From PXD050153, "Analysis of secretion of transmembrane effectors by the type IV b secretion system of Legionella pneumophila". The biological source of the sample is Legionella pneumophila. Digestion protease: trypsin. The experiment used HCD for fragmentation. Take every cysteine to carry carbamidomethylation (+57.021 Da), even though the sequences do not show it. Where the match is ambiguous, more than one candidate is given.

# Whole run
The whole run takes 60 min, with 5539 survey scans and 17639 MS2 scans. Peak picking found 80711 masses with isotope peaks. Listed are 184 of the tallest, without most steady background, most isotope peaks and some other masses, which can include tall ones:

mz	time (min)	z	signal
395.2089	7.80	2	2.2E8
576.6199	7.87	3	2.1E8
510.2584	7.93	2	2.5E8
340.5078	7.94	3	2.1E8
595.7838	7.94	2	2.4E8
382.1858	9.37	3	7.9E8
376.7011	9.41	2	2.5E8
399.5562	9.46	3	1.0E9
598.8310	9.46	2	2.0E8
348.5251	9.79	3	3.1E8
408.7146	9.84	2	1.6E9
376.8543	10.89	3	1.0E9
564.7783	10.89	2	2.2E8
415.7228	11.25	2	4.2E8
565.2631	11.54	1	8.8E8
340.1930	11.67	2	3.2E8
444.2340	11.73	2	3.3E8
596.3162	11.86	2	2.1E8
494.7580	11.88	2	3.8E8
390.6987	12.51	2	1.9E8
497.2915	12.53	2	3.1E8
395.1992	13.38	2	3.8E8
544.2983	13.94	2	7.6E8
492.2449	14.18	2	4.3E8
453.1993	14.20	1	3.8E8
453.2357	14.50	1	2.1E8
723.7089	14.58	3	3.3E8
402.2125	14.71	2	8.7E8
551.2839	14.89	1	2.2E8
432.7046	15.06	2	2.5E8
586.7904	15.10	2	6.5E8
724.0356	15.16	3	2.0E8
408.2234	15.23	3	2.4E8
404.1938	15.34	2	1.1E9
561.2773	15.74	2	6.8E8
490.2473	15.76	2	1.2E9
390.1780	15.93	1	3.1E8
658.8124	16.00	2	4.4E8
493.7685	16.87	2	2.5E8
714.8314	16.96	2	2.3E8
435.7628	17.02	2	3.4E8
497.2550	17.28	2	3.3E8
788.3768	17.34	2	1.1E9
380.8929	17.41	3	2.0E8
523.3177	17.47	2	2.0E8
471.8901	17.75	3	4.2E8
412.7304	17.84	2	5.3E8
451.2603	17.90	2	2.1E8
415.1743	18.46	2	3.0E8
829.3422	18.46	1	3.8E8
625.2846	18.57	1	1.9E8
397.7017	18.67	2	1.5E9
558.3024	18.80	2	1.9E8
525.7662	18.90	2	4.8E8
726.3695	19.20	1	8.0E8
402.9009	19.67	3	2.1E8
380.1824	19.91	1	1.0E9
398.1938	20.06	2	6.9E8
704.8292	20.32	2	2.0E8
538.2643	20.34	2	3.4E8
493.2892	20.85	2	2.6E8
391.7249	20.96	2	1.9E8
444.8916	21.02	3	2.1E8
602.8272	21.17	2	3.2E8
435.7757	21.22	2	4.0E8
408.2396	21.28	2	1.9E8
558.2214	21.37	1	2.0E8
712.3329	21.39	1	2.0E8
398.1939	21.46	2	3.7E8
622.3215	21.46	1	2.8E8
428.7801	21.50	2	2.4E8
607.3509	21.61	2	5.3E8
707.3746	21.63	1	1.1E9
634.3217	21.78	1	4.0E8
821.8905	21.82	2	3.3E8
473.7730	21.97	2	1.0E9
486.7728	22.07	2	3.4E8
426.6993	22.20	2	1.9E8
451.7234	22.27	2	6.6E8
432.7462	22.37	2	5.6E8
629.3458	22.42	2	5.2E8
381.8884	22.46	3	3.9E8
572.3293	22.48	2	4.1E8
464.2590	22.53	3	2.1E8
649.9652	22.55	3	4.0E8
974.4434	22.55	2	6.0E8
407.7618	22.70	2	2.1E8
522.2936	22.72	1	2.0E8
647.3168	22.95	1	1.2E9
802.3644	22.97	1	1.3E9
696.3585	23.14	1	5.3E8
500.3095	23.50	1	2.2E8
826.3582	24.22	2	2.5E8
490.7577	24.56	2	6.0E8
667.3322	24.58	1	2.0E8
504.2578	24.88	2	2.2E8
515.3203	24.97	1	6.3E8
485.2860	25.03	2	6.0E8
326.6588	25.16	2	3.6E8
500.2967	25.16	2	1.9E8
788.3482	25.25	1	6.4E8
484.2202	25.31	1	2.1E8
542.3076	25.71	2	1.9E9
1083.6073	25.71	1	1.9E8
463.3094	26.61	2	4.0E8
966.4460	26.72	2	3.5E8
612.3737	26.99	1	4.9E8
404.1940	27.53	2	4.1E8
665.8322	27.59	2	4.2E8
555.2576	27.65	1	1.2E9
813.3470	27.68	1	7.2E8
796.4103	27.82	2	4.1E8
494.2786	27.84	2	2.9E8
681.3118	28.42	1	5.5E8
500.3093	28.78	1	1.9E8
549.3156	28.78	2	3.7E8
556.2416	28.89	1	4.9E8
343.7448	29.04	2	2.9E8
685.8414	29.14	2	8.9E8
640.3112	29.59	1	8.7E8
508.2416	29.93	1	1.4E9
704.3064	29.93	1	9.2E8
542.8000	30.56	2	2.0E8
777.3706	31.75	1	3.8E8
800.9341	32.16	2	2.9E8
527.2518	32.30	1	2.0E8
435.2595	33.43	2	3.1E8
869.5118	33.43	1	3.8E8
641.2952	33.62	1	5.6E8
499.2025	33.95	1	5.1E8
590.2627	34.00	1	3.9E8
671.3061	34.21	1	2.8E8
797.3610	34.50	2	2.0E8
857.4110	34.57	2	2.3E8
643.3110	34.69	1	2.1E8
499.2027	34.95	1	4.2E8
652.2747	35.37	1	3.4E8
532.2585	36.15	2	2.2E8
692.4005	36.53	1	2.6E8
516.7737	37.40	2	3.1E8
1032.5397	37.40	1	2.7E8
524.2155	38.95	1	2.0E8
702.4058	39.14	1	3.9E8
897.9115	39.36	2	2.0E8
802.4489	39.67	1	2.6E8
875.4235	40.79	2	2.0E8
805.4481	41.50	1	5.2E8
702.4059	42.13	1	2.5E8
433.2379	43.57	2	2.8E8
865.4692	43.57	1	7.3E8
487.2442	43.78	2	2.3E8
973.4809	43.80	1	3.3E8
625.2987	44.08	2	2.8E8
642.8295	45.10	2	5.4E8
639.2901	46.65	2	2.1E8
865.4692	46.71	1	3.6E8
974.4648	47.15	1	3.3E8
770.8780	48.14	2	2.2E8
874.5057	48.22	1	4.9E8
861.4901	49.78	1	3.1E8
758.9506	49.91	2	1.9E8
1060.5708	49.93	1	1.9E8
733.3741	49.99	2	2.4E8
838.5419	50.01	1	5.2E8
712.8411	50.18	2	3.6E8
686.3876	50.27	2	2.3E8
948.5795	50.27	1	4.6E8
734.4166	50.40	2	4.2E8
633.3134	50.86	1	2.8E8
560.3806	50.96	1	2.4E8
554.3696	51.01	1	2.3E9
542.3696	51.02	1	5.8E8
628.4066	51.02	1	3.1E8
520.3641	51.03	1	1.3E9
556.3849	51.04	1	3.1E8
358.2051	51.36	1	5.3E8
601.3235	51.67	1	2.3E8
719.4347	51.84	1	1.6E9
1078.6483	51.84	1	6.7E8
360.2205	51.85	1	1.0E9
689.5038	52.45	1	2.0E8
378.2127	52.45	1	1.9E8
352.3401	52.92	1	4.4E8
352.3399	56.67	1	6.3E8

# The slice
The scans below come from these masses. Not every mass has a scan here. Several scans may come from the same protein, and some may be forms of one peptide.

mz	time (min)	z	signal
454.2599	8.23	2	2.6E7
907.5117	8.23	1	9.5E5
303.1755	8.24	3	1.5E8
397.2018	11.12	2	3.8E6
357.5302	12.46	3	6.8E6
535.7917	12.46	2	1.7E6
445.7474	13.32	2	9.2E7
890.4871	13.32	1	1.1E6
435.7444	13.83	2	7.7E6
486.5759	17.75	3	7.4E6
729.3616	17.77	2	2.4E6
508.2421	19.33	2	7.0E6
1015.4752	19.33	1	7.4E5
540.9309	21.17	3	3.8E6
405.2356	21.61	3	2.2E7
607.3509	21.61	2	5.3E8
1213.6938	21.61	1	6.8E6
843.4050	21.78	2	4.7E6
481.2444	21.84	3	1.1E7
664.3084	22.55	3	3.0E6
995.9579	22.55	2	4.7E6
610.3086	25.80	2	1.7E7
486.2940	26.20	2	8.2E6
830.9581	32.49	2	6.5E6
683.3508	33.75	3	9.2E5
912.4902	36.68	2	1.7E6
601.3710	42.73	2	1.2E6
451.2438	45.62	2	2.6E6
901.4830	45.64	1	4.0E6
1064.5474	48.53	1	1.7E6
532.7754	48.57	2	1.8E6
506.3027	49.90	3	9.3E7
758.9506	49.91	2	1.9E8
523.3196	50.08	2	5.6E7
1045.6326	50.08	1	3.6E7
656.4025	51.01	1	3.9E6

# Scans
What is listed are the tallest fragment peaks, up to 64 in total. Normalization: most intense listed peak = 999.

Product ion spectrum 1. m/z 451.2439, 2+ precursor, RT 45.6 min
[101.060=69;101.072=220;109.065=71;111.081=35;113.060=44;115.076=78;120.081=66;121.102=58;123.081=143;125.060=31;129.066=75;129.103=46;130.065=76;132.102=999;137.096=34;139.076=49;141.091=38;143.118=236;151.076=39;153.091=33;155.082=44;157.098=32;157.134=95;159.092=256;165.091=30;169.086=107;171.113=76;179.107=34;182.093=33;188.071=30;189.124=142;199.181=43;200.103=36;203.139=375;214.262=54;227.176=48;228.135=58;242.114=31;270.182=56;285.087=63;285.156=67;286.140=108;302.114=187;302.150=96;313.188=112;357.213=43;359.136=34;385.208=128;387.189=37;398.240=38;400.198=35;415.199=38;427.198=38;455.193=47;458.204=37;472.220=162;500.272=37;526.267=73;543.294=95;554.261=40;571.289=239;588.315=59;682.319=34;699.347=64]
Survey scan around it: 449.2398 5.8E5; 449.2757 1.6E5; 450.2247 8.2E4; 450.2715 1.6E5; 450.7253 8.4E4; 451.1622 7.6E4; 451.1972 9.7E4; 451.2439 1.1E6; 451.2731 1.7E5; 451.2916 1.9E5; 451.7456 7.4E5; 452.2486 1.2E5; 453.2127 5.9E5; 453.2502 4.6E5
Sequences that fit: {"WDLGVQAL": "99%"}
Explained peaks:
132.102: y(1)
203.139: y(2)
159.092: Imm-W
571.289: b(5)
101.072: Imm-Q
302.114: b(2)
472.220: b(4)
385.208: int DLGV
313.188: y(3)-H2O
286.140: int DLG
543.294: a(5)
285.156: int GVQ
699.347: b(6)
270.182: int LGV
415.199: b(3)
398.240: int LGVQ
682.319: b(6)-NH3

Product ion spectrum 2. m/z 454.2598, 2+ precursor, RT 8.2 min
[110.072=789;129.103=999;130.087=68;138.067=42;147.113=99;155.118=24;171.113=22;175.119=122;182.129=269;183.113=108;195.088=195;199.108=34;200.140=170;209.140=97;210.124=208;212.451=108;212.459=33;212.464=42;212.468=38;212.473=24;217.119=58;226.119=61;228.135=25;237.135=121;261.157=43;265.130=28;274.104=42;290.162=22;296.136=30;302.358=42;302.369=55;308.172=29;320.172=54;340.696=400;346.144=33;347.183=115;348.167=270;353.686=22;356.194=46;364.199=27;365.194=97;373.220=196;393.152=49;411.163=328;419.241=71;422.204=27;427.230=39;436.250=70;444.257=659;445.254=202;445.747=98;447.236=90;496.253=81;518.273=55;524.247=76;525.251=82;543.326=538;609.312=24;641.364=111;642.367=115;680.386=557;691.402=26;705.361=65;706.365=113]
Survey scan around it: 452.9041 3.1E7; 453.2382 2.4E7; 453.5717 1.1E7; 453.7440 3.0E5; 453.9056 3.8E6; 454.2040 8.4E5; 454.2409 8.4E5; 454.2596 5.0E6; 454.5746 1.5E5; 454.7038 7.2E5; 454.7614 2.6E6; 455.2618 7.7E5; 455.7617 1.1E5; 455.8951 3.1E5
Sequences that fit: {"QVHVAPTR": "99%"}
Explained peaks:
110.072: Imm-H
444.257: y(4)
680.386: y(6)
543.326: y(5)
340.696: y(6)(2+)
348.167: b(3)-NH3
210.124: b(2)-H2O
445.254: precursor-H2O(2+)
373.220: y(3)
200.140: a(2)
175.119: y(1)
237.135: int VH
347.183: b(3)-H2O
445.747: precursor-NH3(2+)
365.194: b(3)
209.140: int VH-CO
447.236: b(4)-NH3
518.273: b(5)-NH3
356.194: y(3)-NH3
427.230: y(4)-NH3
199.108: int PT
308.172: int HVA
228.135: b(2)
171.113: int VA
Likely also present: HGTDIKPTM[Oxidation]VNK [z=3] - y(1) 147.113, b(2) 195.088, y(2) 261.157, b(3) 296.136, b(4) 411.163, b(5) 524.247, y(6) 705.361

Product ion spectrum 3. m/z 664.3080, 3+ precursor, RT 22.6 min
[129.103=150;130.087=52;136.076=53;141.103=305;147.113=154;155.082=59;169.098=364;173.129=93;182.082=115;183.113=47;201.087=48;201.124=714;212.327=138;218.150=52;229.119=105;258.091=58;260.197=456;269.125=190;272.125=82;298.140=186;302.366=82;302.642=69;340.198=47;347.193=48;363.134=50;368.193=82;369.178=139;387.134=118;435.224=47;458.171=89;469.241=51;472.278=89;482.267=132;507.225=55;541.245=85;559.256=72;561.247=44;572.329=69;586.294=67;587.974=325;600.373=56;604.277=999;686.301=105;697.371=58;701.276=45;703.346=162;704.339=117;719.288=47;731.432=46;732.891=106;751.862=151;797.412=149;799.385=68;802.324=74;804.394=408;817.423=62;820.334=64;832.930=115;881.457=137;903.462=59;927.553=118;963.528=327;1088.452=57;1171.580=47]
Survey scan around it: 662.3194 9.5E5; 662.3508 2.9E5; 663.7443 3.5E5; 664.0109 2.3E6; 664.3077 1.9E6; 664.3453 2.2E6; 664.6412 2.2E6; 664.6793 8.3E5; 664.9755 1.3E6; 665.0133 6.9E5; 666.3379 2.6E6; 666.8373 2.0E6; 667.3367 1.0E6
Sequences that fit: {"GTM[Oxidation]GPVCTPGNVTVPCEAK": "99%"}
Explained peaks:
604.277: y(5)
201.124: y(2)-NH3
804.394: y(7)
269.125: int PGN
703.346: y(6)
147.113: y(1)
129.103: y(1)-H2O
387.134: int PCE
458.171: int PCEA
541.245: b(6)-H2O
368.193: int PGNV
802.324: b(8)-H2O
559.256: b(6)
302.642: y(5)(2+)
586.294: y(11)(2+)
820.334: b(8)
903.462: y(8)
1088.452: b(11)
507.225: y(4)
218.150: y(2)
130.087: y(1)-NH3
469.241: int PGNVT
363.134: b(4)
347.193: y(3)
1171.580: y(11)
719.288: b(7)
701.276: b(7)-H2O

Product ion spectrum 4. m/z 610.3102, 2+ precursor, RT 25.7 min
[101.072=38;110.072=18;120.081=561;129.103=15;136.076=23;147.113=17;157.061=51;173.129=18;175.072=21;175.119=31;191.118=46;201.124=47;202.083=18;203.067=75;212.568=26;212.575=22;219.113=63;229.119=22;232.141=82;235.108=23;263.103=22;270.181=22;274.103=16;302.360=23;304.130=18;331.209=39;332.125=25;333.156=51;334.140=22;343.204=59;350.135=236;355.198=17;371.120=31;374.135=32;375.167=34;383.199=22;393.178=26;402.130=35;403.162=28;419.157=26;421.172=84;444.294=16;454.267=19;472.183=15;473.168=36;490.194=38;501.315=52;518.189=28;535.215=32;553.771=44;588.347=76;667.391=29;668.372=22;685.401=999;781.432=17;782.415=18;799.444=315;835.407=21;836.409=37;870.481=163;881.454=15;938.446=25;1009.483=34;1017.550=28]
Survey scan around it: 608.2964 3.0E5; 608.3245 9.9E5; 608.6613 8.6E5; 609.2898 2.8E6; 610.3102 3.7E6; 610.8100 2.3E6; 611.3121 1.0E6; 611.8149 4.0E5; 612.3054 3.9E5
Sequences that fit: {"SDFANPSGLVGR": "99%"}
Explained peaks:
685.401: y(7)
120.081: Imm-F
799.444: y(8)
350.135: b(3)
870.481: y(9)
421.172: b(4)
232.141: y(2)
588.347: y(6)
203.067: b(2)
219.113: int FA
343.204: y(7)(2+)
501.315: y(5)
333.156: int FAN
191.118: int FA-CO
331.209: y(3)
535.215: b(5)
175.119: y(1)
667.391: y(7)-H2O
518.189: b(5)-NH3
403.162: b(4)-H2O
1017.550: y(10)
393.178: a(4)
332.125: b(3)-H2O
235.108: int DF-CO
270.181: int GLV
334.140: int DFA
668.372: y(7)-NH3
263.103: int DF
175.072: a(2)
454.267: int PSGLV
782.415: y(8)-NH3
781.432: y(8)-H2O
355.198: int PSGL
444.294: y(4)

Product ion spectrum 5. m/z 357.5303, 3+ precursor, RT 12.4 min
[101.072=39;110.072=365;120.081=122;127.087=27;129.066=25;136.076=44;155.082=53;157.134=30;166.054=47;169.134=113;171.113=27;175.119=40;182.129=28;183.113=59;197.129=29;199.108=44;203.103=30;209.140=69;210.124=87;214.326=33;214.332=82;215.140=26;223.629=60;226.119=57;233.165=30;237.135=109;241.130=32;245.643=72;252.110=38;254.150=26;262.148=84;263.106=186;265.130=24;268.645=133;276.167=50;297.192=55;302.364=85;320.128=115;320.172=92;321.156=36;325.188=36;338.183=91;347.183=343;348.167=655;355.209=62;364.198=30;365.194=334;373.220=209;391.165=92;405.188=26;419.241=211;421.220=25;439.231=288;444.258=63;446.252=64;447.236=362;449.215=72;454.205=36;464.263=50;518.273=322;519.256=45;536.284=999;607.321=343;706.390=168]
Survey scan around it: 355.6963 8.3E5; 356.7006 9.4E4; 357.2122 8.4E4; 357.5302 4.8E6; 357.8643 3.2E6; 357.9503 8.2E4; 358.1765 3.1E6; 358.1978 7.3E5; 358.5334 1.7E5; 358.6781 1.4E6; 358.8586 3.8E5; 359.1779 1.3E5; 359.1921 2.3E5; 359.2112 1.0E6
Against scan 2, the neutral mass is about 163.06 Da heavier. Shared peaks include scan 2's b(3). Shifted by that mass: that scan's y(1) to 338.183 (y(2) here), y(3) to 536.284 (y(4) here), y(4) to 607.321 (y(5) here), y(5) to 706.390 (y(6) here).
Sequences that fit: {"QVHVAPTRY": "99%"}
Explained peaks:
536.284: y(4)
348.167: b(3)-NH3
110.072: Imm-H
447.236: b(4)-NH3
347.183: b(3)-H2O
607.321: y(5)
365.194: b(3)
518.273: b(5)-NH3
439.231: y(3)
706.390: y(6)
268.645: y(4)(2+)
237.135: int VH
320.172: y(2)-H2O
338.183: y(2)
210.124: b(2)-H2O
209.140: int VH-CO
446.252: b(4)-H2O
355.209: int PTR
223.629: b(4)-H2O(2+)
464.263: b(4)
519.256: y(4)-NH3
136.076: Imm-Y
199.108: int PT
101.072: a(1)
321.156: y(2)-NH3
171.113: int VA
421.220: y(3)-H2O

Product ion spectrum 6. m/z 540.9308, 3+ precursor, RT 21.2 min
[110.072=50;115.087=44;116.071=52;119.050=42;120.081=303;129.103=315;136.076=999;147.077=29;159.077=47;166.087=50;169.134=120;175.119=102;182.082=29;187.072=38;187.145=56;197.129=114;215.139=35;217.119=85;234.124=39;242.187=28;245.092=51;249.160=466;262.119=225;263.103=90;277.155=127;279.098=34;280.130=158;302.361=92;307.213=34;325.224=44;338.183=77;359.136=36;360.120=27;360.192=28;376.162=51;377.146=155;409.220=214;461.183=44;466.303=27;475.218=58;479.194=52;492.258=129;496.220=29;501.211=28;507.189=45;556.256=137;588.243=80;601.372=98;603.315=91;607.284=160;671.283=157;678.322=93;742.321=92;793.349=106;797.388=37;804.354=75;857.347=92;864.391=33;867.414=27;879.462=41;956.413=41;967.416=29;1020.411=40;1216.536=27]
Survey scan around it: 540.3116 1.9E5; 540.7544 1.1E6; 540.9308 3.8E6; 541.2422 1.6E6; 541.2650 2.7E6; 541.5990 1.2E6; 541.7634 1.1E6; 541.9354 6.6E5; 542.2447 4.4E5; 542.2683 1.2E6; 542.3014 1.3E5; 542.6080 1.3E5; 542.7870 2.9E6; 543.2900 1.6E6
Sequences that fit: {"YLKPVYDADM[Oxidation]AYR": "99%"}
Explained peaks:
136.076: Imm-Y
249.160: a(2)
409.220: y(3)
607.284: y(5)-CH4SO
671.283: y(5)
556.256: y(4)
492.258: y(4)-CH4SO
277.155: b(2)
169.134: int PV-CO
197.129: int PV
793.349: y(7)-CH4SO
175.119: y(1)
601.372: b(5)
678.322: y(6)-CH4SO
742.321: y(6)
857.347: y(7)
338.183: y(2)
475.218: int PVYD
159.077: int DA-CO
325.224: int KPV
956.413: y(8)-CH4SO
879.462: b(7)
1020.411: y(8)
187.072: int DA
279.098: int YD
360.192: int PVY
242.187: int LK
1216.536: y(10)

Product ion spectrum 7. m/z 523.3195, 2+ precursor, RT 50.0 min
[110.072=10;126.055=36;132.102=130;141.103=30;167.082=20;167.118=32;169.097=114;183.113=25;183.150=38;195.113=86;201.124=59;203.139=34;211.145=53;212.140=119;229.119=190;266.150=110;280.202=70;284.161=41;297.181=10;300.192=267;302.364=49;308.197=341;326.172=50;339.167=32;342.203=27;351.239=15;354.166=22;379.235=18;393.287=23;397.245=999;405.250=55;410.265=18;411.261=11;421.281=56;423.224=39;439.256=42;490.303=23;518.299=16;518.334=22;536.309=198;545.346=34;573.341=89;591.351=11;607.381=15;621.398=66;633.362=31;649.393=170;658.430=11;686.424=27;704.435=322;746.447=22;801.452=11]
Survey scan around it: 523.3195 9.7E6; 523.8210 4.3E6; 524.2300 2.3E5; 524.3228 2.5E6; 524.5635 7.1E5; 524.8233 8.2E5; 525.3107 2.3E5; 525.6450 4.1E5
Sequences that fit: {"IDIPPLPPAL": "99%"}
Explained peaks:
397.245: y(4)
308.197: int IPP
704.435: y(7)
300.192: y(3)
536.309: b(5)
229.119: b(2)
649.393: b(6)
132.102: y(1)
169.097: int PA
266.150: int PPA
573.341: int PPLPPA
195.113: int PP
621.398: a(6)
201.124: a(2)
421.281: int IPPL
405.250: int PPLP
211.145: int IP
326.172: int DIP
439.256: b(4)
423.224: int DIPP
183.150: int IP-CO
203.139: y(2)
167.118: int PP-CO
141.103: int PA-CO
342.203: b(3)
746.447: b(7)
379.235: y(4)-H2O
518.299: b(5)-H2O
607.381: y(6)
411.261: a(4)

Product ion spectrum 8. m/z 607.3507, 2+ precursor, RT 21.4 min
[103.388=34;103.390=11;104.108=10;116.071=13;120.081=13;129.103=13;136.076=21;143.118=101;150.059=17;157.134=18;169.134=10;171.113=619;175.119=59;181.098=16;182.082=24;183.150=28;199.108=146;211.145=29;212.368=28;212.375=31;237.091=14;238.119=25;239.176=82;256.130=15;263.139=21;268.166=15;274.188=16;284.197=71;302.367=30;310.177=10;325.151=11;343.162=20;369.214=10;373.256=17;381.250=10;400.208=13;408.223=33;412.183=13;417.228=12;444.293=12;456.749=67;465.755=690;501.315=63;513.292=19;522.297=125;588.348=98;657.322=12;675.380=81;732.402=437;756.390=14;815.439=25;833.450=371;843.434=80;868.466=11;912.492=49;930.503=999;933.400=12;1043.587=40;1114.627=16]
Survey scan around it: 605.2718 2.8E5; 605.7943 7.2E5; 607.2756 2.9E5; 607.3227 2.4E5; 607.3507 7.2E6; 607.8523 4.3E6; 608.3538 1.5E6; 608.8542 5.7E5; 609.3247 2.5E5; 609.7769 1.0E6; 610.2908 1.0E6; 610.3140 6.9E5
Sequences that fit: {"VALPTGSSGAVVR": "99%"}
Explained peaks:
930.503: y(10)
465.755: y(10)(2+)
171.113: b(2)
732.402: y(8)
833.450: y(9)
199.108: int PT
522.297: y(11)(2+)
143.118: a(2)
588.348: y(6)
675.380: y(7)
284.197: b(3)
456.749: y(10)-H2O(2+)
501.315: y(5)
175.119: y(1)
912.492: y(10)-H2O
1043.587: y(11)
408.223: y(9)-H2O(2+)
211.145: int LP
183.150: int LP-CO
238.119: int PTG-H2O
815.439: y(9)-H2O
343.162: int PTGS
513.292: y(11)-H2O(2+)
373.256: y(3)
181.098: int PT-H2O
1114.627: y(12)
274.188: y(2)
256.130: int PTG
444.293: y(4)
417.228: y(9)(2+)
381.250: b(4)
369.214: int LPTG

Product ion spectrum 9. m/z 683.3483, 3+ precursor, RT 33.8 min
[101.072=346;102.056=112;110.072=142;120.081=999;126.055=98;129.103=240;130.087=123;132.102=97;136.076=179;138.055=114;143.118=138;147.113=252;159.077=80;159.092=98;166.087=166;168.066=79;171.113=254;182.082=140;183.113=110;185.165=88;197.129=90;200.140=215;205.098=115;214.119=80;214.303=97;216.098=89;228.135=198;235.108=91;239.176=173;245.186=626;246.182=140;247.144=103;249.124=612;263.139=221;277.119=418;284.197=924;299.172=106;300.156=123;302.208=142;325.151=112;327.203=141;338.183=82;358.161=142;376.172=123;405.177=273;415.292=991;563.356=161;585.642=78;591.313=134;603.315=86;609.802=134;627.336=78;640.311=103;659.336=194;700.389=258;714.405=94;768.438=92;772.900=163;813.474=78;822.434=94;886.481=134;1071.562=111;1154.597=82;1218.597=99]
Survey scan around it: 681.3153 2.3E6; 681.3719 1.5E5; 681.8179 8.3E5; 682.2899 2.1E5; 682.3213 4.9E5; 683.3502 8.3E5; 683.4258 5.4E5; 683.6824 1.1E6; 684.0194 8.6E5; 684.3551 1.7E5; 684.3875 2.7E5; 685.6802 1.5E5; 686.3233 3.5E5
Sequences that fit: {"FEQVNLVM[Oxidation]GQHADFGLVK": "99%"}
Explained peaks:
120.081: Imm-F
249.124: a(2)
277.119: b(2)
101.072: Imm-Q
405.177: b(3)
147.113: y(1)
129.103: y(1)-H2O
659.336: y(12)(2+)
772.900: y(14)(2+)
563.356: y(5)
110.072: Imm-H
327.203: int VNL
246.182: y(2)
886.481: y(8)
591.313: y(16)(3+)
609.802: y(11)(2+)
130.087: y(1)-NH3
102.056: Imm-E
1071.562: y(10)
1218.597: y(11)
822.434: y(15)(2+)
1154.597: y(11)-CH4SO
627.336: y(12)-CH4SO(2+)

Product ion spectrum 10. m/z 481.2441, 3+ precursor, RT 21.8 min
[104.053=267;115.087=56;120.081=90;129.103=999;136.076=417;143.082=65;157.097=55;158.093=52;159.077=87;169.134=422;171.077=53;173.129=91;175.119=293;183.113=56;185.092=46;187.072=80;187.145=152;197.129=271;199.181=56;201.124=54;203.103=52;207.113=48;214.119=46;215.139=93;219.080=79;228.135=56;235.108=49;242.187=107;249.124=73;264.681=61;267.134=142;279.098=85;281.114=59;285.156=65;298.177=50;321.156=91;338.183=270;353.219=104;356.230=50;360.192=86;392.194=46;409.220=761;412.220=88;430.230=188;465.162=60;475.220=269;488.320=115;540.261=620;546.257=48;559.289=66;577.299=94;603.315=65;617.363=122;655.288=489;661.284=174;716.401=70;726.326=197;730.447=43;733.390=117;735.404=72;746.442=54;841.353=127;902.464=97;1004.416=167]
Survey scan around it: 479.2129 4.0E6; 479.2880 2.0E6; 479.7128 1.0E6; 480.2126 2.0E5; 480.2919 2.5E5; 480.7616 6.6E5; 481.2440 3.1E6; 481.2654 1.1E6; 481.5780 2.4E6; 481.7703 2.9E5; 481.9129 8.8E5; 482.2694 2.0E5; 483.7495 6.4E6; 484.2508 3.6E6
Against scan 6, this peptide measures about 179.06 Da lighter. Recurring here: scan 6's y(1), y(2) and y(3). Moved by the same mass: scan 6's y(8) to 841.353 (y(7) here).
Sequences that fit: {"LKPVYDADMAYR": "98%"}
Explained peaks:
409.220: y(3)
540.261: y(4)
655.288: y(5)
169.134: int PV-CO
136.076: Imm-Y
175.119: y(1)
197.129: int PV
338.183: y(2)
475.220: int PVYD
104.053: Imm-M
726.326: y(6)
661.284: int PVYDAD
1004.416: y(8)
841.353: y(7)
242.187: b(2)
902.464: b(8)
321.156: y(2)-NH3
159.077: int DA-CO
360.192: int PVY
279.098: int YD
187.072: int DA
716.401: b(6)
465.162: int YDAD
158.093: y(1)-NH3
235.108: int AY
546.257: int PVYDA
207.113: int AY-CO
392.194: y(3)-NH3

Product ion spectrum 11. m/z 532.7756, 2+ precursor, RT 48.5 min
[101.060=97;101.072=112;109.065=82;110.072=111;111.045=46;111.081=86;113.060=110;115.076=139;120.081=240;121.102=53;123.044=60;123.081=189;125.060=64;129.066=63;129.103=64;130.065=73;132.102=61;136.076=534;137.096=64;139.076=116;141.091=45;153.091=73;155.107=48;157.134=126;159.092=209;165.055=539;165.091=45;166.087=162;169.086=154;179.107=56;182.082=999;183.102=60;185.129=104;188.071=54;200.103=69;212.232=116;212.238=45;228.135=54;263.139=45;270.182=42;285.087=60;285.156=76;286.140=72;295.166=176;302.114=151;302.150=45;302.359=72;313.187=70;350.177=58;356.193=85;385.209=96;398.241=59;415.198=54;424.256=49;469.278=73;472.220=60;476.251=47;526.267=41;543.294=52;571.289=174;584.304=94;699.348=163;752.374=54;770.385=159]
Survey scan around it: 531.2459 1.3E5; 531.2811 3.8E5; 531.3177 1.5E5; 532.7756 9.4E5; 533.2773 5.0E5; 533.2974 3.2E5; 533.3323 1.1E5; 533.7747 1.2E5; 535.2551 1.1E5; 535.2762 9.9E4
Compared with scan 1, this peptide measures about 163.06 Da heavier. The peaks in common include scan 1's b(2), b(3), b(4), b(5) and b(6). Moved by the same mass: that scan's y(1) to 295.166 (y(2) here).
Sequences that fit: {"WDLGVQALY": "99%"}
Explained peaks:
182.082: y(1)
136.076: Imm-Y
159.092: Imm-W
295.166: y(2)
571.289: b(5)
699.348: b(6)
770.385: b(7)
302.114: b(2)
101.072: Imm-Q
385.209: int DLGV
356.193: int GVQA
285.156: int GVQ
286.140: int DLG
313.187: int QAL
472.220: b(4)
398.241: int LGVQ
752.374: b(7)-H2O
415.198: b(3)
543.294: a(5)
476.251: y(4)-H2O
270.182: int LGV

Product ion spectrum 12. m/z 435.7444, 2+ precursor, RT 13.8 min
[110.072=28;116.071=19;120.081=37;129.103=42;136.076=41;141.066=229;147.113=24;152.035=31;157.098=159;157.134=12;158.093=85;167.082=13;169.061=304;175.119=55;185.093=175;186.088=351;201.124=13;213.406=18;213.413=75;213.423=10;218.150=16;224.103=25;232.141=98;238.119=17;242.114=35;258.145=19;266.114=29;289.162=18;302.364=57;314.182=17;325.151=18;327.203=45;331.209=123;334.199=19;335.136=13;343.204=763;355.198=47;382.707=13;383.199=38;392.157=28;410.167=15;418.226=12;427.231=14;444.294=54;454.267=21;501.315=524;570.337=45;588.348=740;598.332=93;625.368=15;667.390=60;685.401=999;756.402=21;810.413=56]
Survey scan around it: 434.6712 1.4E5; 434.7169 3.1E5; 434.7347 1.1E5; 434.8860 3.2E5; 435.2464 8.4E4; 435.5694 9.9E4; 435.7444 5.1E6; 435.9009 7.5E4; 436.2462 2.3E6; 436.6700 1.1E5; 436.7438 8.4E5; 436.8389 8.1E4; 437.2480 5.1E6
Relative to scan 4, this peptide measures about 349.13 Da lighter. The peaks in common include that scan's y(1), y(2), y(3), y(4), y(5), y(6), y(7) and y(7)(2+). Moved by the same mass: scan 4's b(5) to 186.088 (b(2) here).
Sequences that fit: {"ANPSGLVGR": "99%"}
Explained peaks:
685.401: y(7)
343.204: y(7)(2+)
588.348: y(6)
501.315: y(5)
186.088: b(2)
169.061: b(2)-NH3
185.093: int PS
157.098: int VG
331.209: y(3)
232.141: y(2)
158.093: a(2)
667.390: y(7)-H2O
175.119: y(1)
444.294: y(4)
355.198: int PSGL
327.203: int GLVG
570.337: y(6)-H2O
129.103: int VG-CO
242.114: int PSG
266.114: b(3)-NH3
224.103: int PSG-H2O
454.267: int PSGLV
334.199: y(7)-H2O(2+)
258.145: int SGL
314.182: y(3)-NH3
410.167: b(5)-NH3
427.231: precursor-NH3(2+)
167.082: int PS-H2O

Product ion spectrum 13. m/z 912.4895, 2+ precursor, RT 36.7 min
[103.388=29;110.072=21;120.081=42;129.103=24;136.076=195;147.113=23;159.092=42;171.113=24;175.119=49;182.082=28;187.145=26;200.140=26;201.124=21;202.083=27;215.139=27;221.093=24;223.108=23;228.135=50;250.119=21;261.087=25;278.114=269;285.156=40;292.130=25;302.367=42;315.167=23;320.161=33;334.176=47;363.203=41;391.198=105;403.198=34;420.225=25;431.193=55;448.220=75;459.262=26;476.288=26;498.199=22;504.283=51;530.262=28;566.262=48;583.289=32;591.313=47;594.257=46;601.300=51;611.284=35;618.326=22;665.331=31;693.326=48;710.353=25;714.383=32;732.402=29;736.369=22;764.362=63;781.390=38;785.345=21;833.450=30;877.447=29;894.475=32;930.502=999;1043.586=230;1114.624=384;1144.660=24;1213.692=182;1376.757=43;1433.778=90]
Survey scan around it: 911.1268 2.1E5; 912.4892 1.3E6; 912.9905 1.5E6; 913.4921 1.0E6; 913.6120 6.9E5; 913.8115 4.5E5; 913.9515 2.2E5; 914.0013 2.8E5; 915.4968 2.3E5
Against scan 8, the neutral mass is about 610.28 Da heavier. The peaks in common include that scan's y(1), y(8), y(9), y(10), y(11) and y(12). Shifted by that mass: that scan's b(2) to 781.390 (b(7) here), b(3) to 894.475 (b(8) here).
Sequences that fit: {"YNIGYVALPTGSSGAVVR": "98%"}
Explained peaks:
930.502: y(10)
1114.624: y(12)
278.114: b(2)
1043.586: y(11)
136.076: Imm-Y
1213.692: y(13)
391.198: b(3)
1433.778: y(15)
448.220: b(4)
764.362: b(7)-NH3
431.193: b(4)-NH3
228.135: int NI
175.119: y(1)
693.326: b(6)-NH3
334.176: int IGY
594.257: b(5)-NH3
1376.757: y(14)
363.203: a(3)
285.156: int NIG
781.390: b(7)
611.284: b(5)
320.161: int GYV
894.475: b(8)
583.289: a(5)
833.450: y(9)
732.402: y(8)
877.447: b(8)-NH3
200.140: int NI-CO
261.087: b(2)-NH3
420.225: a(4)
710.353: b(6)
221.093: int GY
171.113: int IG
315.167: int SGAV
250.119: a(2)

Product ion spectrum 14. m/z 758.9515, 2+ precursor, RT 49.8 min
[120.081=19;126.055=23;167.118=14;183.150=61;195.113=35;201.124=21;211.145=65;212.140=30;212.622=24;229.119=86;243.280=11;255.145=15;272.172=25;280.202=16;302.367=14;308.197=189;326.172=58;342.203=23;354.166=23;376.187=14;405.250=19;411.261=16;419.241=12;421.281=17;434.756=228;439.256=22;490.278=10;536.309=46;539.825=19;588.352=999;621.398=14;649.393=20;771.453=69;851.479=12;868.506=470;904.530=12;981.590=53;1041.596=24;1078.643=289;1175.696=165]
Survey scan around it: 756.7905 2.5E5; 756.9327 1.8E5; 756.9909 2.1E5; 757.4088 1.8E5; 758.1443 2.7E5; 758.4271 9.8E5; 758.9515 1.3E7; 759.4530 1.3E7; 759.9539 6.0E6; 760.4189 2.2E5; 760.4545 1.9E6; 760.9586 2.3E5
Compared with scan 7, this peptide measures about 471.26 Da heavier. The peaks in common include that scan's b(2), b(3), b(4), b(5) and b(6). Moved by the same mass: that scan's y(3) to 771.453 (y(7) here), y(4) to 868.506 (y(8) here), y(6) to 1078.643 (y(10) here), y(7) to 1175.696 (y(11) here).
Sequences that fit: {"IDIPPLPPALAFPR": "99%"}
Explained peaks:
588.352: y(11)(2+)
868.506: y(8)
1078.643: y(10)
434.756: y(8)(2+)
308.197: int IPP
1175.696: y(11)
229.119: b(2)
771.453: y(7)
211.145: int IP
183.150: int IP-CO
326.172: int DIP
981.590: y(9)
536.309: b(5)
195.113: int PP
272.172: y(2)
342.203: b(3)
439.256: b(4)
201.124: a(2)
649.393: b(6)
405.250: int PPLP
539.825: y(10)(2+)
120.081: Imm-F
421.281: int IPPL
411.261: a(4)
255.145: y(2)-NH3
621.398: a(6)
167.118: int PP-CO
851.479: y(8)-NH3
419.241: y(3)
490.278: y(4)

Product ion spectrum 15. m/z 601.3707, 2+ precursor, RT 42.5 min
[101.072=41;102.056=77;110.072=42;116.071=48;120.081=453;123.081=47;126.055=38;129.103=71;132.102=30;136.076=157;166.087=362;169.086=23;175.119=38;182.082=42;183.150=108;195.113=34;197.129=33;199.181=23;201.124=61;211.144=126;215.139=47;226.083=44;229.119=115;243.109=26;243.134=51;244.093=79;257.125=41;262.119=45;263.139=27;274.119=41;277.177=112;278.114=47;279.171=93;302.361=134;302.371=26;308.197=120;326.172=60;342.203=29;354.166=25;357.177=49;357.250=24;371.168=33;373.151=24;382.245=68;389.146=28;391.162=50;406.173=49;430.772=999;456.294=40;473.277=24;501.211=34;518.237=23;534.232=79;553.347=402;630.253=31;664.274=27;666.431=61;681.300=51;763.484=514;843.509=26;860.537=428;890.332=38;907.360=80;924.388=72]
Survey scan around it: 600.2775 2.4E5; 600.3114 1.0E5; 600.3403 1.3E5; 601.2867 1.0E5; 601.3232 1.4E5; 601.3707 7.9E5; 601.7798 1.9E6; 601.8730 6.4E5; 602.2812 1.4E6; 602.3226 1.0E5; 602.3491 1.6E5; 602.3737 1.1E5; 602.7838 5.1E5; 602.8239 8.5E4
Against scan 7, the neutral mass is about 156.10 Da heavier. The peaks in common include that scan's b(2) and b(3). Shifted by that mass: that scan's y(3) to 456.294 (y(4) here), y(4) to 553.347 (y(5) here), y(6) to 763.484 (y(7) here), y(7) to 860.537 (y(8) here).
Sequences that fit: {"IDIPPLPPALR": "99%"}
Explained peaks:
430.772: y(8)(2+)
763.484: y(7)
860.537: y(8)
553.347: y(5)
211.144: int IP
308.197: int IPP
229.119: b(2)
277.177: y(5)(2+)
183.150: int IP-CO
382.245: y(7)(2+)
201.124: a(2)
666.431: y(6)
326.172: int DIP
456.294: y(4)
175.119: y(1)
195.113: int PP
342.203: b(3)

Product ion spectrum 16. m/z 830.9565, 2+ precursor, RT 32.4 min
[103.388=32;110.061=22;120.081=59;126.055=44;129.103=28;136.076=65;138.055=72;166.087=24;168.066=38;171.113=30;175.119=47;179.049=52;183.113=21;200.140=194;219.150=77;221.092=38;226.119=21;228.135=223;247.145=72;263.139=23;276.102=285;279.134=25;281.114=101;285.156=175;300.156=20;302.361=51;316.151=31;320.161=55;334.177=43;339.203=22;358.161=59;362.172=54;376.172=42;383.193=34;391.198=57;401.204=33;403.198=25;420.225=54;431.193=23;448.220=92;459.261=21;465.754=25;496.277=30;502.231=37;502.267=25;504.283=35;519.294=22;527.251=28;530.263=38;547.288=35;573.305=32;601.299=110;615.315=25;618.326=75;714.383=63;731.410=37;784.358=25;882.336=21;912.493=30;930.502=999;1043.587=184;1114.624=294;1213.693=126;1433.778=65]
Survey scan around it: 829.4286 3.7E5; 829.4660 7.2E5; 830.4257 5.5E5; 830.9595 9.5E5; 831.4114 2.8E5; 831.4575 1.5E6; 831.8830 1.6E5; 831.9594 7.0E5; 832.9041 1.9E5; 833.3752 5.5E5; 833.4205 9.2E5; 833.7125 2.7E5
Against scan 13, the neutral mass is about 163.07 Da lighter. The peaks in common include scan 13's y(1), y(10), y(11), y(12), y(13) and y(15). Moved by the same mass: scan 13's b(3) to 228.135 (b(2) here), b(4) to 285.156 (b(3) here), b(5) to 448.220 (b(4) here), b(6) to 547.288 (b(5) here), b(7) to 618.326 (b(6) here).
Sequences that fit: {"NIGYVALPTGSSGAVVR": "90%"}
Explained peaks:
930.502: y(10)
1114.624: y(12)
228.135: b(2)
200.140: a(2)
1043.587: y(11)
285.156: b(3)
1213.693: y(13)
601.299: b(6)-NH3
448.220: b(4)
618.326: b(6)
136.076: Imm-Y
1433.778: y(15)
714.383: b(7)-NH3
391.198: int GYVA
320.161: int GYV
420.225: a(4)
175.119: y(1)
334.177: int IGY
530.263: b(5)-NH3
221.092: int GY
731.410: b(7)
547.288: b(5)
171.113: int IG
912.493: b(9)-NH3
465.754: y(10)(2+)
263.139: int YV
431.193: b(4)-NH3
519.294: a(5)

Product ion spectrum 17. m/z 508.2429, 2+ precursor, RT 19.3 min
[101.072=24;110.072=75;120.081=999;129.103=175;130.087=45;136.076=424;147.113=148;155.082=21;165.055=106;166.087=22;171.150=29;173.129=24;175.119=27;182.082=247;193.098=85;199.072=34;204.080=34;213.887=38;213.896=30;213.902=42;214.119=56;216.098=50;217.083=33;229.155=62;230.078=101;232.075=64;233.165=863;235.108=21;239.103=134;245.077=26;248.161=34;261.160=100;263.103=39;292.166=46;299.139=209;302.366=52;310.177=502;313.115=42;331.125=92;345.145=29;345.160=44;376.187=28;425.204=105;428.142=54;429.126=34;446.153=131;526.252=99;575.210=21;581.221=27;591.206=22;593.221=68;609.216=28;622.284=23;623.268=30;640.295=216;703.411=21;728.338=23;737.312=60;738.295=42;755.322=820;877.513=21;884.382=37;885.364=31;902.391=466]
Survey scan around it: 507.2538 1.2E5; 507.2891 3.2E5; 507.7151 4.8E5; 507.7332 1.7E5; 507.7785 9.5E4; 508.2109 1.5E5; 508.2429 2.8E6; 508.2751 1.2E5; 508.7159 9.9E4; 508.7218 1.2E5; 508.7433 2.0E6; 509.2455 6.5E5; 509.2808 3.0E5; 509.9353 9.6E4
Sequences that fit: {"LFDNTDYK": "99%"}
Explained peaks:
120.081: Imm-F
233.165: a(2)
755.322: y(6)
310.177: y(2)
902.391: y(7)
136.076: Imm-Y
640.295: y(5)
129.103: y(1)-H2O
147.113: y(1)
446.153: int DNTD
425.204: y(3)
230.078: int DN
261.160: b(2)
526.252: y(4)
331.125: int DNT
737.312: y(6)-H2O
216.098: int NT
292.166: y(2)-H2O
130.087: y(1)-NH3
313.115: int DNT-H2O
738.295: y(6)-NH3
263.103: int FD
884.382: y(7)-H2O
199.072: int TD-H2O
217.083: int TD
885.364: y(7)-NH3
623.268: y(5)-NH3
376.187: b(3)
622.284: y(5)-H2O
235.108: int FD-CO

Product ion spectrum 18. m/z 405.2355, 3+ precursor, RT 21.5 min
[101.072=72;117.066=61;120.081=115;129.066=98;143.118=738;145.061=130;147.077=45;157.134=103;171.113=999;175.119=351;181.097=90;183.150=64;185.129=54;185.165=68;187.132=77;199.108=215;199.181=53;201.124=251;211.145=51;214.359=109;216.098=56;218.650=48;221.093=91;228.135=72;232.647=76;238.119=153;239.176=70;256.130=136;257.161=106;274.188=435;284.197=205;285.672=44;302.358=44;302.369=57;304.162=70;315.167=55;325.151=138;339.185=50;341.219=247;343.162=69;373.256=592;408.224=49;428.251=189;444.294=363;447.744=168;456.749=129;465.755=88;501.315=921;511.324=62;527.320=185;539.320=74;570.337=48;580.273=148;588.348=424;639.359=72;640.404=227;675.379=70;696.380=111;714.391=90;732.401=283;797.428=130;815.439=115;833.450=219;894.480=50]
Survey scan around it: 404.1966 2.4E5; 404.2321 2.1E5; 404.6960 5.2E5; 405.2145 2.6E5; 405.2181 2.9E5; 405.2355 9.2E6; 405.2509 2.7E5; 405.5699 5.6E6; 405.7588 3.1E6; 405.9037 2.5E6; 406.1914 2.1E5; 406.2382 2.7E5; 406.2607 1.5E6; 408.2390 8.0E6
Same neutral mass as scan 8, at another charge and at about the same time. Recurring here: scan 8's y(3), y(4), y(5), y(6), y(7), y(8), y(9) and y(10)(2+).
Sequences that fit: {"VALPTGSSGAVVR": "99%"}
Explained peaks:
171.113: b(2)
501.315: y(5)
143.118: a(2)
373.256: y(3)
274.188: y(2)
588.348: y(6)
444.294: y(4)
175.119: y(1)
732.401: y(8)
833.450: y(9)
199.108: int PT
284.197: b(3)
238.119: int PTG-H2O
256.130: int PTG
145.061: int GS
456.749: y(10)-H2O(2+)
815.439: y(9)-H2O
257.161: y(2)-NH3
157.134: int AL-CO
129.066: int GA
181.097: int PT-H2O
714.391: y(8)-H2O
465.755: y(10)(2+)
187.132: y(3)(2+)
539.320: b(6)
101.072: int GA-CO
228.135: int GAV
675.379: y(7)
343.162: int PTGS
183.150: int LP-CO
511.324: a(6)
117.066: int GS-CO
216.098: int SGA
315.167: int SGAV
185.129: int AL
211.145: int LP
408.224: y(9)-H2O(2+)
570.337: y(6)-H2O
285.672: y(6)-H2O(2+)

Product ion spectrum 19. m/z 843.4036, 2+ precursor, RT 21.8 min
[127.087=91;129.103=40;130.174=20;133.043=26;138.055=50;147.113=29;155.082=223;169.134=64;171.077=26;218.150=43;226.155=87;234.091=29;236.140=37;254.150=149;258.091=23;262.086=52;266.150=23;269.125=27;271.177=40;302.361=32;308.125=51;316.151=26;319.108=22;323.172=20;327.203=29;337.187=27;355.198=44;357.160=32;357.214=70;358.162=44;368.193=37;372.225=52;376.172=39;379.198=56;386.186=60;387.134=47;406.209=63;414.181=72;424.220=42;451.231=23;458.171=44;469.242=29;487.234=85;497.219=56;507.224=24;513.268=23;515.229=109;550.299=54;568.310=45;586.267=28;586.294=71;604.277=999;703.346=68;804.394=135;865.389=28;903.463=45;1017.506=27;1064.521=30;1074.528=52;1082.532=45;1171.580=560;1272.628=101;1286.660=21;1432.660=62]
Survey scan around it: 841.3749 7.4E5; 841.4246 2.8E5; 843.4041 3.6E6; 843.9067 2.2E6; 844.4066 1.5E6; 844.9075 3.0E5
Compared with scan 3, the neutral mass is about 305.11 Da lighter. Recurring here: scan 3's y(2), y(4), y(5), y(6), y(7), y(8), y(11) and y(11)(2+). Shifted by that mass: that scan's b(6) to 254.150 (b(3) here), b(7) to 414.181 (b(4) here), b(8) to 515.229 (b(5) here).
Sequences that fit: {"GPVCTPGNVTVPCEAK": "99%"}
Explained peaks:
604.277: y(5)
1171.580: y(11)
155.082: b(2)
254.150: b(3)
804.394: y(7)
515.229: b(5)
1272.628: y(12)
127.087: a(2)
226.155: a(3)
487.234: a(5)
414.181: b(4)
586.294: y(11)(2+)
703.346: y(6)
1432.660: y(13)
386.186: a(4)
497.219: b(5)-H2O
262.086: int CT
1074.528: y(10)
387.134: int PCE
903.463: y(8)
568.310: int PGNVTV
1082.532: b(11)
458.171: int PCEA
218.150: y(2)
129.103: y(1)-H2O
368.193: int PGNV
236.140: b(3)-H2O
357.160: int PVC
1064.521: b(11)-H2O
469.242: int PGNVT
147.113: y(1)
234.091: int CT-CO
586.267: y(5)-H2O
865.389: b(9)-NH3
269.125: int PGN
1017.506: y(9)
133.043: Imm-C(cam)
507.224: y(4)
258.091: int PC

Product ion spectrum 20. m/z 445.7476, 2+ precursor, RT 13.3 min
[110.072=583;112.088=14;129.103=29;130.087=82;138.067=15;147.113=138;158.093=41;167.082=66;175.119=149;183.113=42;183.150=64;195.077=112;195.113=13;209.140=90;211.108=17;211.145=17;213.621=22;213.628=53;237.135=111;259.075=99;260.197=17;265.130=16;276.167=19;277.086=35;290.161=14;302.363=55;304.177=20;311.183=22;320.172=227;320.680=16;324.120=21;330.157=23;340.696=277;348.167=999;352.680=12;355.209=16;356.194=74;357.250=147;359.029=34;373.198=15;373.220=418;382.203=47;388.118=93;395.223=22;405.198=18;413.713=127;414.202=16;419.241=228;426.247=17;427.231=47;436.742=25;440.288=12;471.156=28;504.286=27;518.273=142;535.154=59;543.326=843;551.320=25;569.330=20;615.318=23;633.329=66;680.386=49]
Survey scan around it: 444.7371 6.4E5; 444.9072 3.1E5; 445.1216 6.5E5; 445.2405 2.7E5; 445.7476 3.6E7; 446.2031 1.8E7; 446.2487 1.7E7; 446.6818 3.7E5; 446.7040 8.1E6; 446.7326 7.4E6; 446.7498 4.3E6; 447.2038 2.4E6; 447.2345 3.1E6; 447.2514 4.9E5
Against scan 2, the neutral mass is about 17.02 Da lighter. The peaks in common include scan 2's y(1), y(3), y(5), y(6) and y(6)(2+). Shifted by that mass: that scan's b(2) to 211.108, b(3) to 348.167.
Sequences that fit: {"[Gln->pyro-Glu]-QVHVAPTR": "99%"}
Explained peaks:
348.167: b(3)
543.326: y(5)
110.072: Imm-H
373.220: y(3)
340.696: y(6)(2+)
320.172: a(3)
175.119: y(1)
518.273: b(5)
237.135: int VH
209.140: int VH-CO
356.194: y(3)-NH3
213.628: y(4)-H2O(2+)
680.386: y(6)
427.231: y(4)-NH3
183.113: a(2)
158.093: y(1)-NH3
436.742: precursor-H2O(2+)
330.157: b(3)-H2O
276.167: y(2)
426.247: y(4)-H2O
211.108: b(2)
355.209: y(3)-H2O
112.088: Imm-R-NH3

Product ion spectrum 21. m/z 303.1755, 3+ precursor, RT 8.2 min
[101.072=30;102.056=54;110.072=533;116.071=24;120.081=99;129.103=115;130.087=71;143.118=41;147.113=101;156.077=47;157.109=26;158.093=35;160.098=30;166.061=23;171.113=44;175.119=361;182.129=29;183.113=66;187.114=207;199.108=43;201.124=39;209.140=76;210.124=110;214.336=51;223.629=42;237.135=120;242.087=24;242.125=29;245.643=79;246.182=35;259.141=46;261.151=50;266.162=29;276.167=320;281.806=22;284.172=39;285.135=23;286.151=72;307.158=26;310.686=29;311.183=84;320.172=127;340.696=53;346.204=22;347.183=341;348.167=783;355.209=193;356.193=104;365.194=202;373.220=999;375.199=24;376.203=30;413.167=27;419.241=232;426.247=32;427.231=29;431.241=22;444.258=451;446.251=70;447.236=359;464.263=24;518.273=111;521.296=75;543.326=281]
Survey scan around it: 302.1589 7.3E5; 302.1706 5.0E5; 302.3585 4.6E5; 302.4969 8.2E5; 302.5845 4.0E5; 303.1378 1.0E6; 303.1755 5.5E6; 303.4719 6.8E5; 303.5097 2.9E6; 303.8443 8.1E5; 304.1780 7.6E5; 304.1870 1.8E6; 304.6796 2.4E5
Same neutral mass as scan 2, at another charge and at about the same time. The peaks in common include that scan's b(3), y(1), y(3), y(4), y(5) and y(6)(2+).
Sequences that fit: {"QVHVAPTR": "99%"}
Explained peaks:
373.220: y(3)
348.167: b(3)-NH3
110.072: Imm-H
444.258: y(4)
175.119: y(1)
447.236: b(4)-NH3
347.183: b(3)-H2O
276.167: y(2)
543.326: y(5)
187.114: y(3)(2+)
365.194: b(3)
355.209: y(3)-H2O
237.135: int VH
518.273: b(5)-NH3
210.124: b(2)-H2O
356.193: y(3)-NH3
209.140: int VH-CO
446.251: b(4)-H2O
340.696: y(6)(2+)
259.141: y(2)-NH3
171.113: int VA
199.108: int PT
223.629: b(4)-H2O(2+)
143.118: int VA-CO
158.093: y(1)-NH3
426.247: y(4)-H2O
101.072: a(1)
427.231: y(4)-NH3
157.109: y(1)-H2O
464.263: b(4)

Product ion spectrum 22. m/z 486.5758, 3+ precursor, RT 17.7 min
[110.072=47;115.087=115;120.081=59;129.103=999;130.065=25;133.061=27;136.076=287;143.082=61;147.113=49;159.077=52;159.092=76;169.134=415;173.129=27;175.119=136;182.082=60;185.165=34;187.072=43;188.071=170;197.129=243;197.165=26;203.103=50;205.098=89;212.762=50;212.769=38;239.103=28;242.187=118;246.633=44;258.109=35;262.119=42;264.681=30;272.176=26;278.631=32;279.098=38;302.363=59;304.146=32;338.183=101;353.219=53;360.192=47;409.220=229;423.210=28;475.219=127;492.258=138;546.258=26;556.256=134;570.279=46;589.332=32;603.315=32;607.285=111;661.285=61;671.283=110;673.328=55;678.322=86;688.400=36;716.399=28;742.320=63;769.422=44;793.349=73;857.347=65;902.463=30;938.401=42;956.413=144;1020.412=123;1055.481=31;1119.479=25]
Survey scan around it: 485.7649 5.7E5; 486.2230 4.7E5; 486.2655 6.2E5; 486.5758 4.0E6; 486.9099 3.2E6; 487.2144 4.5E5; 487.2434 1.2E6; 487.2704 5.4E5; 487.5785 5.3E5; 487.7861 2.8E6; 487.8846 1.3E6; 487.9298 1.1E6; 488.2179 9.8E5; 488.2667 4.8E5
Compared with scan 10, the neutral mass is about 16.00 Da heavier. The peaks in common include scan 10's b(2), b(6), b(8), y(1), y(2) and y(3). Shifted by that mass: that scan's y(4) to 556.256, y(5) to 671.283, y(6) to 742.320, y(7) to 857.347, y(8) to 1020.412.
Sequences that fit: {"LKPVYDADM[Oxidation]AYR": "99%"}
Explained peaks:
136.076: Imm-Y
409.220: y(3)
956.413: y(8)-CH4SO
492.258: y(4)-CH4SO
175.119: y(1)
556.256: y(4)
475.219: int PVYD
1020.412: y(8)
242.187: b(2)
607.285: y(5)-CH4SO
671.283: y(5)
338.183: y(2)
678.322: y(6)-CH4SO
793.349: y(7)-CH4SO
857.347: y(7)
742.320: y(6)
661.285: int PVYDAD
360.192: int PVY
246.633: y(4)-CH4SO(2+)
769.422: b(7)-H2O
688.400: a(6)
278.631: y(4)(2+)
1055.481: y(9)-CH4SO
902.463: b(8)
716.399: b(6)
546.258: int PVYDA
1119.479: y(9)

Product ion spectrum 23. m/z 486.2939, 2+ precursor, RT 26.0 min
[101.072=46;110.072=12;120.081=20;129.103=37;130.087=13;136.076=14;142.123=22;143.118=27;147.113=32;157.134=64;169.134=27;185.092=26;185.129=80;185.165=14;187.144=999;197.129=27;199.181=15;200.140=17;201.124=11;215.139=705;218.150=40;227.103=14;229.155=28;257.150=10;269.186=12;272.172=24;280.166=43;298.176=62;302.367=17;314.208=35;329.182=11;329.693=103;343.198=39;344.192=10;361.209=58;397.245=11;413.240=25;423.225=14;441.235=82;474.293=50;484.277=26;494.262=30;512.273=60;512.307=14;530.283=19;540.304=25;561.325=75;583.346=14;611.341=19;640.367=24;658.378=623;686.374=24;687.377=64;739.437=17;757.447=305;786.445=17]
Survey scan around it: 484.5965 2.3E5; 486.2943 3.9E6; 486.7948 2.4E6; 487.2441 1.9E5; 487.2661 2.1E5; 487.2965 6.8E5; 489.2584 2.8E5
Sequences that fit: {"TIVPSLE[Methyl]AK": "90%"}
Explained peaks:
187.144: a(2)
215.139: b(2)
658.378: y(6)
757.447: y(7)
329.693: y(6)(2+)
441.235: int PSLE[Methyl]
561.325: y(5)
298.176: int PSL
512.273: int PSLE[Methyl]A
361.209: y(3)
474.293: y(4)
280.166: int PSL-H2O
218.150: y(2)
343.198: y(3)-H2O
129.103: y(1)-H2O
314.208: b(3)
147.113: y(1)
229.155: int LE[Methyl]-CO
197.129: b(2)-H2O
185.092: int PS
640.367: y(6)-H2O
200.140: y(2)-H2O
739.437: y(7)-H2O
130.087: y(1)-NH3
201.124: y(2)-NH3
397.245: int IVPS
257.150: int LE[Methyl]

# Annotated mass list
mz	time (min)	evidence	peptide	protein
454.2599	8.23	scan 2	QVHVAPTR	Major outer membrane protein (A0AAN5SZX1)
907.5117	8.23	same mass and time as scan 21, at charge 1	QVHVAPTR	Major outer membrane protein (A0AAN5SZX1)
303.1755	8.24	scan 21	QVHVAPTR	Major outer membrane protein (A0AAN5SZX1)
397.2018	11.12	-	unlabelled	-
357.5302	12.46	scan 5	QVHVAPTRY	Major outer membrane protein (A0AAN5SZX1)
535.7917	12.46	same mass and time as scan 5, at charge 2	QVHVAPTRY	Major outer membrane protein (A0AAN5SZX1)
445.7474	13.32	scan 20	[Gln->pyro-Glu]-QVHVAPTR	Major outer membrane protein (A0AAN5SZX1)
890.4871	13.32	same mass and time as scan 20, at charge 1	[Gln->pyro-Glu]-QVHVAPTR	Major outer membrane protein (A0AAN5SZX1)
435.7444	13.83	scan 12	ANPSGLVGR	Major outer membrane protein (A0AAN5SZX1)
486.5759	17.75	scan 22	LKPVYDADM[Oxidation]AYR	Major outer membrane protein (A0AAN5SZX1)
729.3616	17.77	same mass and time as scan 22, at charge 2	LKPVYDADM[Oxidation]AYR	Major outer membrane protein (A0AAN5SZX1)
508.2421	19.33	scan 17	LFDNTDYK	Major outer membrane protein (A0AAN5SZX1)
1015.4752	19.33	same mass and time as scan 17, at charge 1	LFDNTDYK	Major outer membrane protein (A0AAN5SZX1)
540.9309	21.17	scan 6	YLKPVYDADM[Oxidation]AYR	Major outer membrane protein (A0AAN5SZX1)
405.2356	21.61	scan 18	VALPTGSSGAVVR	Major outer membrane protein (A0AAN5SZX1)
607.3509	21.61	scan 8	VALPTGSSGAVVR	Major outer membrane protein (A0AAN5SZX1)
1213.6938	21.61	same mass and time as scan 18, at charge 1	VALPTGSSGAVVR	Major outer membrane protein (A0AAN5SZX1)
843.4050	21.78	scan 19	GPVCTPGNVTVPCEAK	Major outer membrane protein (A0AAN5SZX1)
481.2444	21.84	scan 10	LKPVYDADMAYR	Major outer membrane protein (A0AAN5SZX1)
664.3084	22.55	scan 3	GTM[Oxidation]GPVCTPGNVTVPCEAK	Major outer membrane protein (A0AAN5SZX1)
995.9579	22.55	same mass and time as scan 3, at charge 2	GTM[Oxidation]GPVCTPGNVTVPCEAK	Major outer membrane protein (A0AAN5SZX1)
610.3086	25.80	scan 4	SDFANPSGLVGR	Major outer membrane protein (A0AAN5SZX1)
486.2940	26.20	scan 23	TIVPSLE[Methyl]AK	Major outer membrane protein (A0AAN5SZX1)
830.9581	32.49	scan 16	NIGYVALPTGSSGAVVR	Major outer membrane protein (A0AAN5SZX1)
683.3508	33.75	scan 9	FEQVNLVM[Oxidation]GQHADFGLVK	Major outer membrane protein (A0AAN5SZX1)
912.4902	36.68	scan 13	YNIGYVALPTGSSGAVVR	Major outer membrane protein (A0AAN5SZX1)
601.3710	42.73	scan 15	IDIPPLPPALR	Major outer membrane protein (A0AAN5SZX1)
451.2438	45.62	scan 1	WDLGVQAL	Major outer membrane protein (A0AAN5SZX1)
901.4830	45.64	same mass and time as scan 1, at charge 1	WDLGVQAL	Major outer membrane protein (A0AAN5SZX1)
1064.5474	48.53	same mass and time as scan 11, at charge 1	WDLGVQALY	Major outer membrane protein (A0AAN5SZX1)
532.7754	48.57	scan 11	WDLGVQALY	Major outer membrane protein (A0AAN5SZX1)
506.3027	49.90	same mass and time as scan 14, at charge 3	IDIPPLPPALAFPR	a variant or close relative of Major outer membrane protein (A0AAN5SZX1)
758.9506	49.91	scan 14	IDIPPLPPALAFPR	a variant or close relative of Major outer membrane protein (A0AAN5SZX1)
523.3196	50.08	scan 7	IDIPPLPPAL	Major outer membrane protein (A0AAN5SZX1)
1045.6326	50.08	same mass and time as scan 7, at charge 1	IDIPPLPPAL	Major outer membrane protein (A0AAN5SZX1)
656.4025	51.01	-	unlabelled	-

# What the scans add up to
- Scans 1, 2, 3, 4, 5, 6, 7, 8, 9, 10, 11, 12, 13, 14, 15, 16, 17, 18, 19, 20, 21, 22 and 23: 19 peptides of Major outer membrane protein (JBJ86_03440, A0AAN5SZX1) or of its close relatives.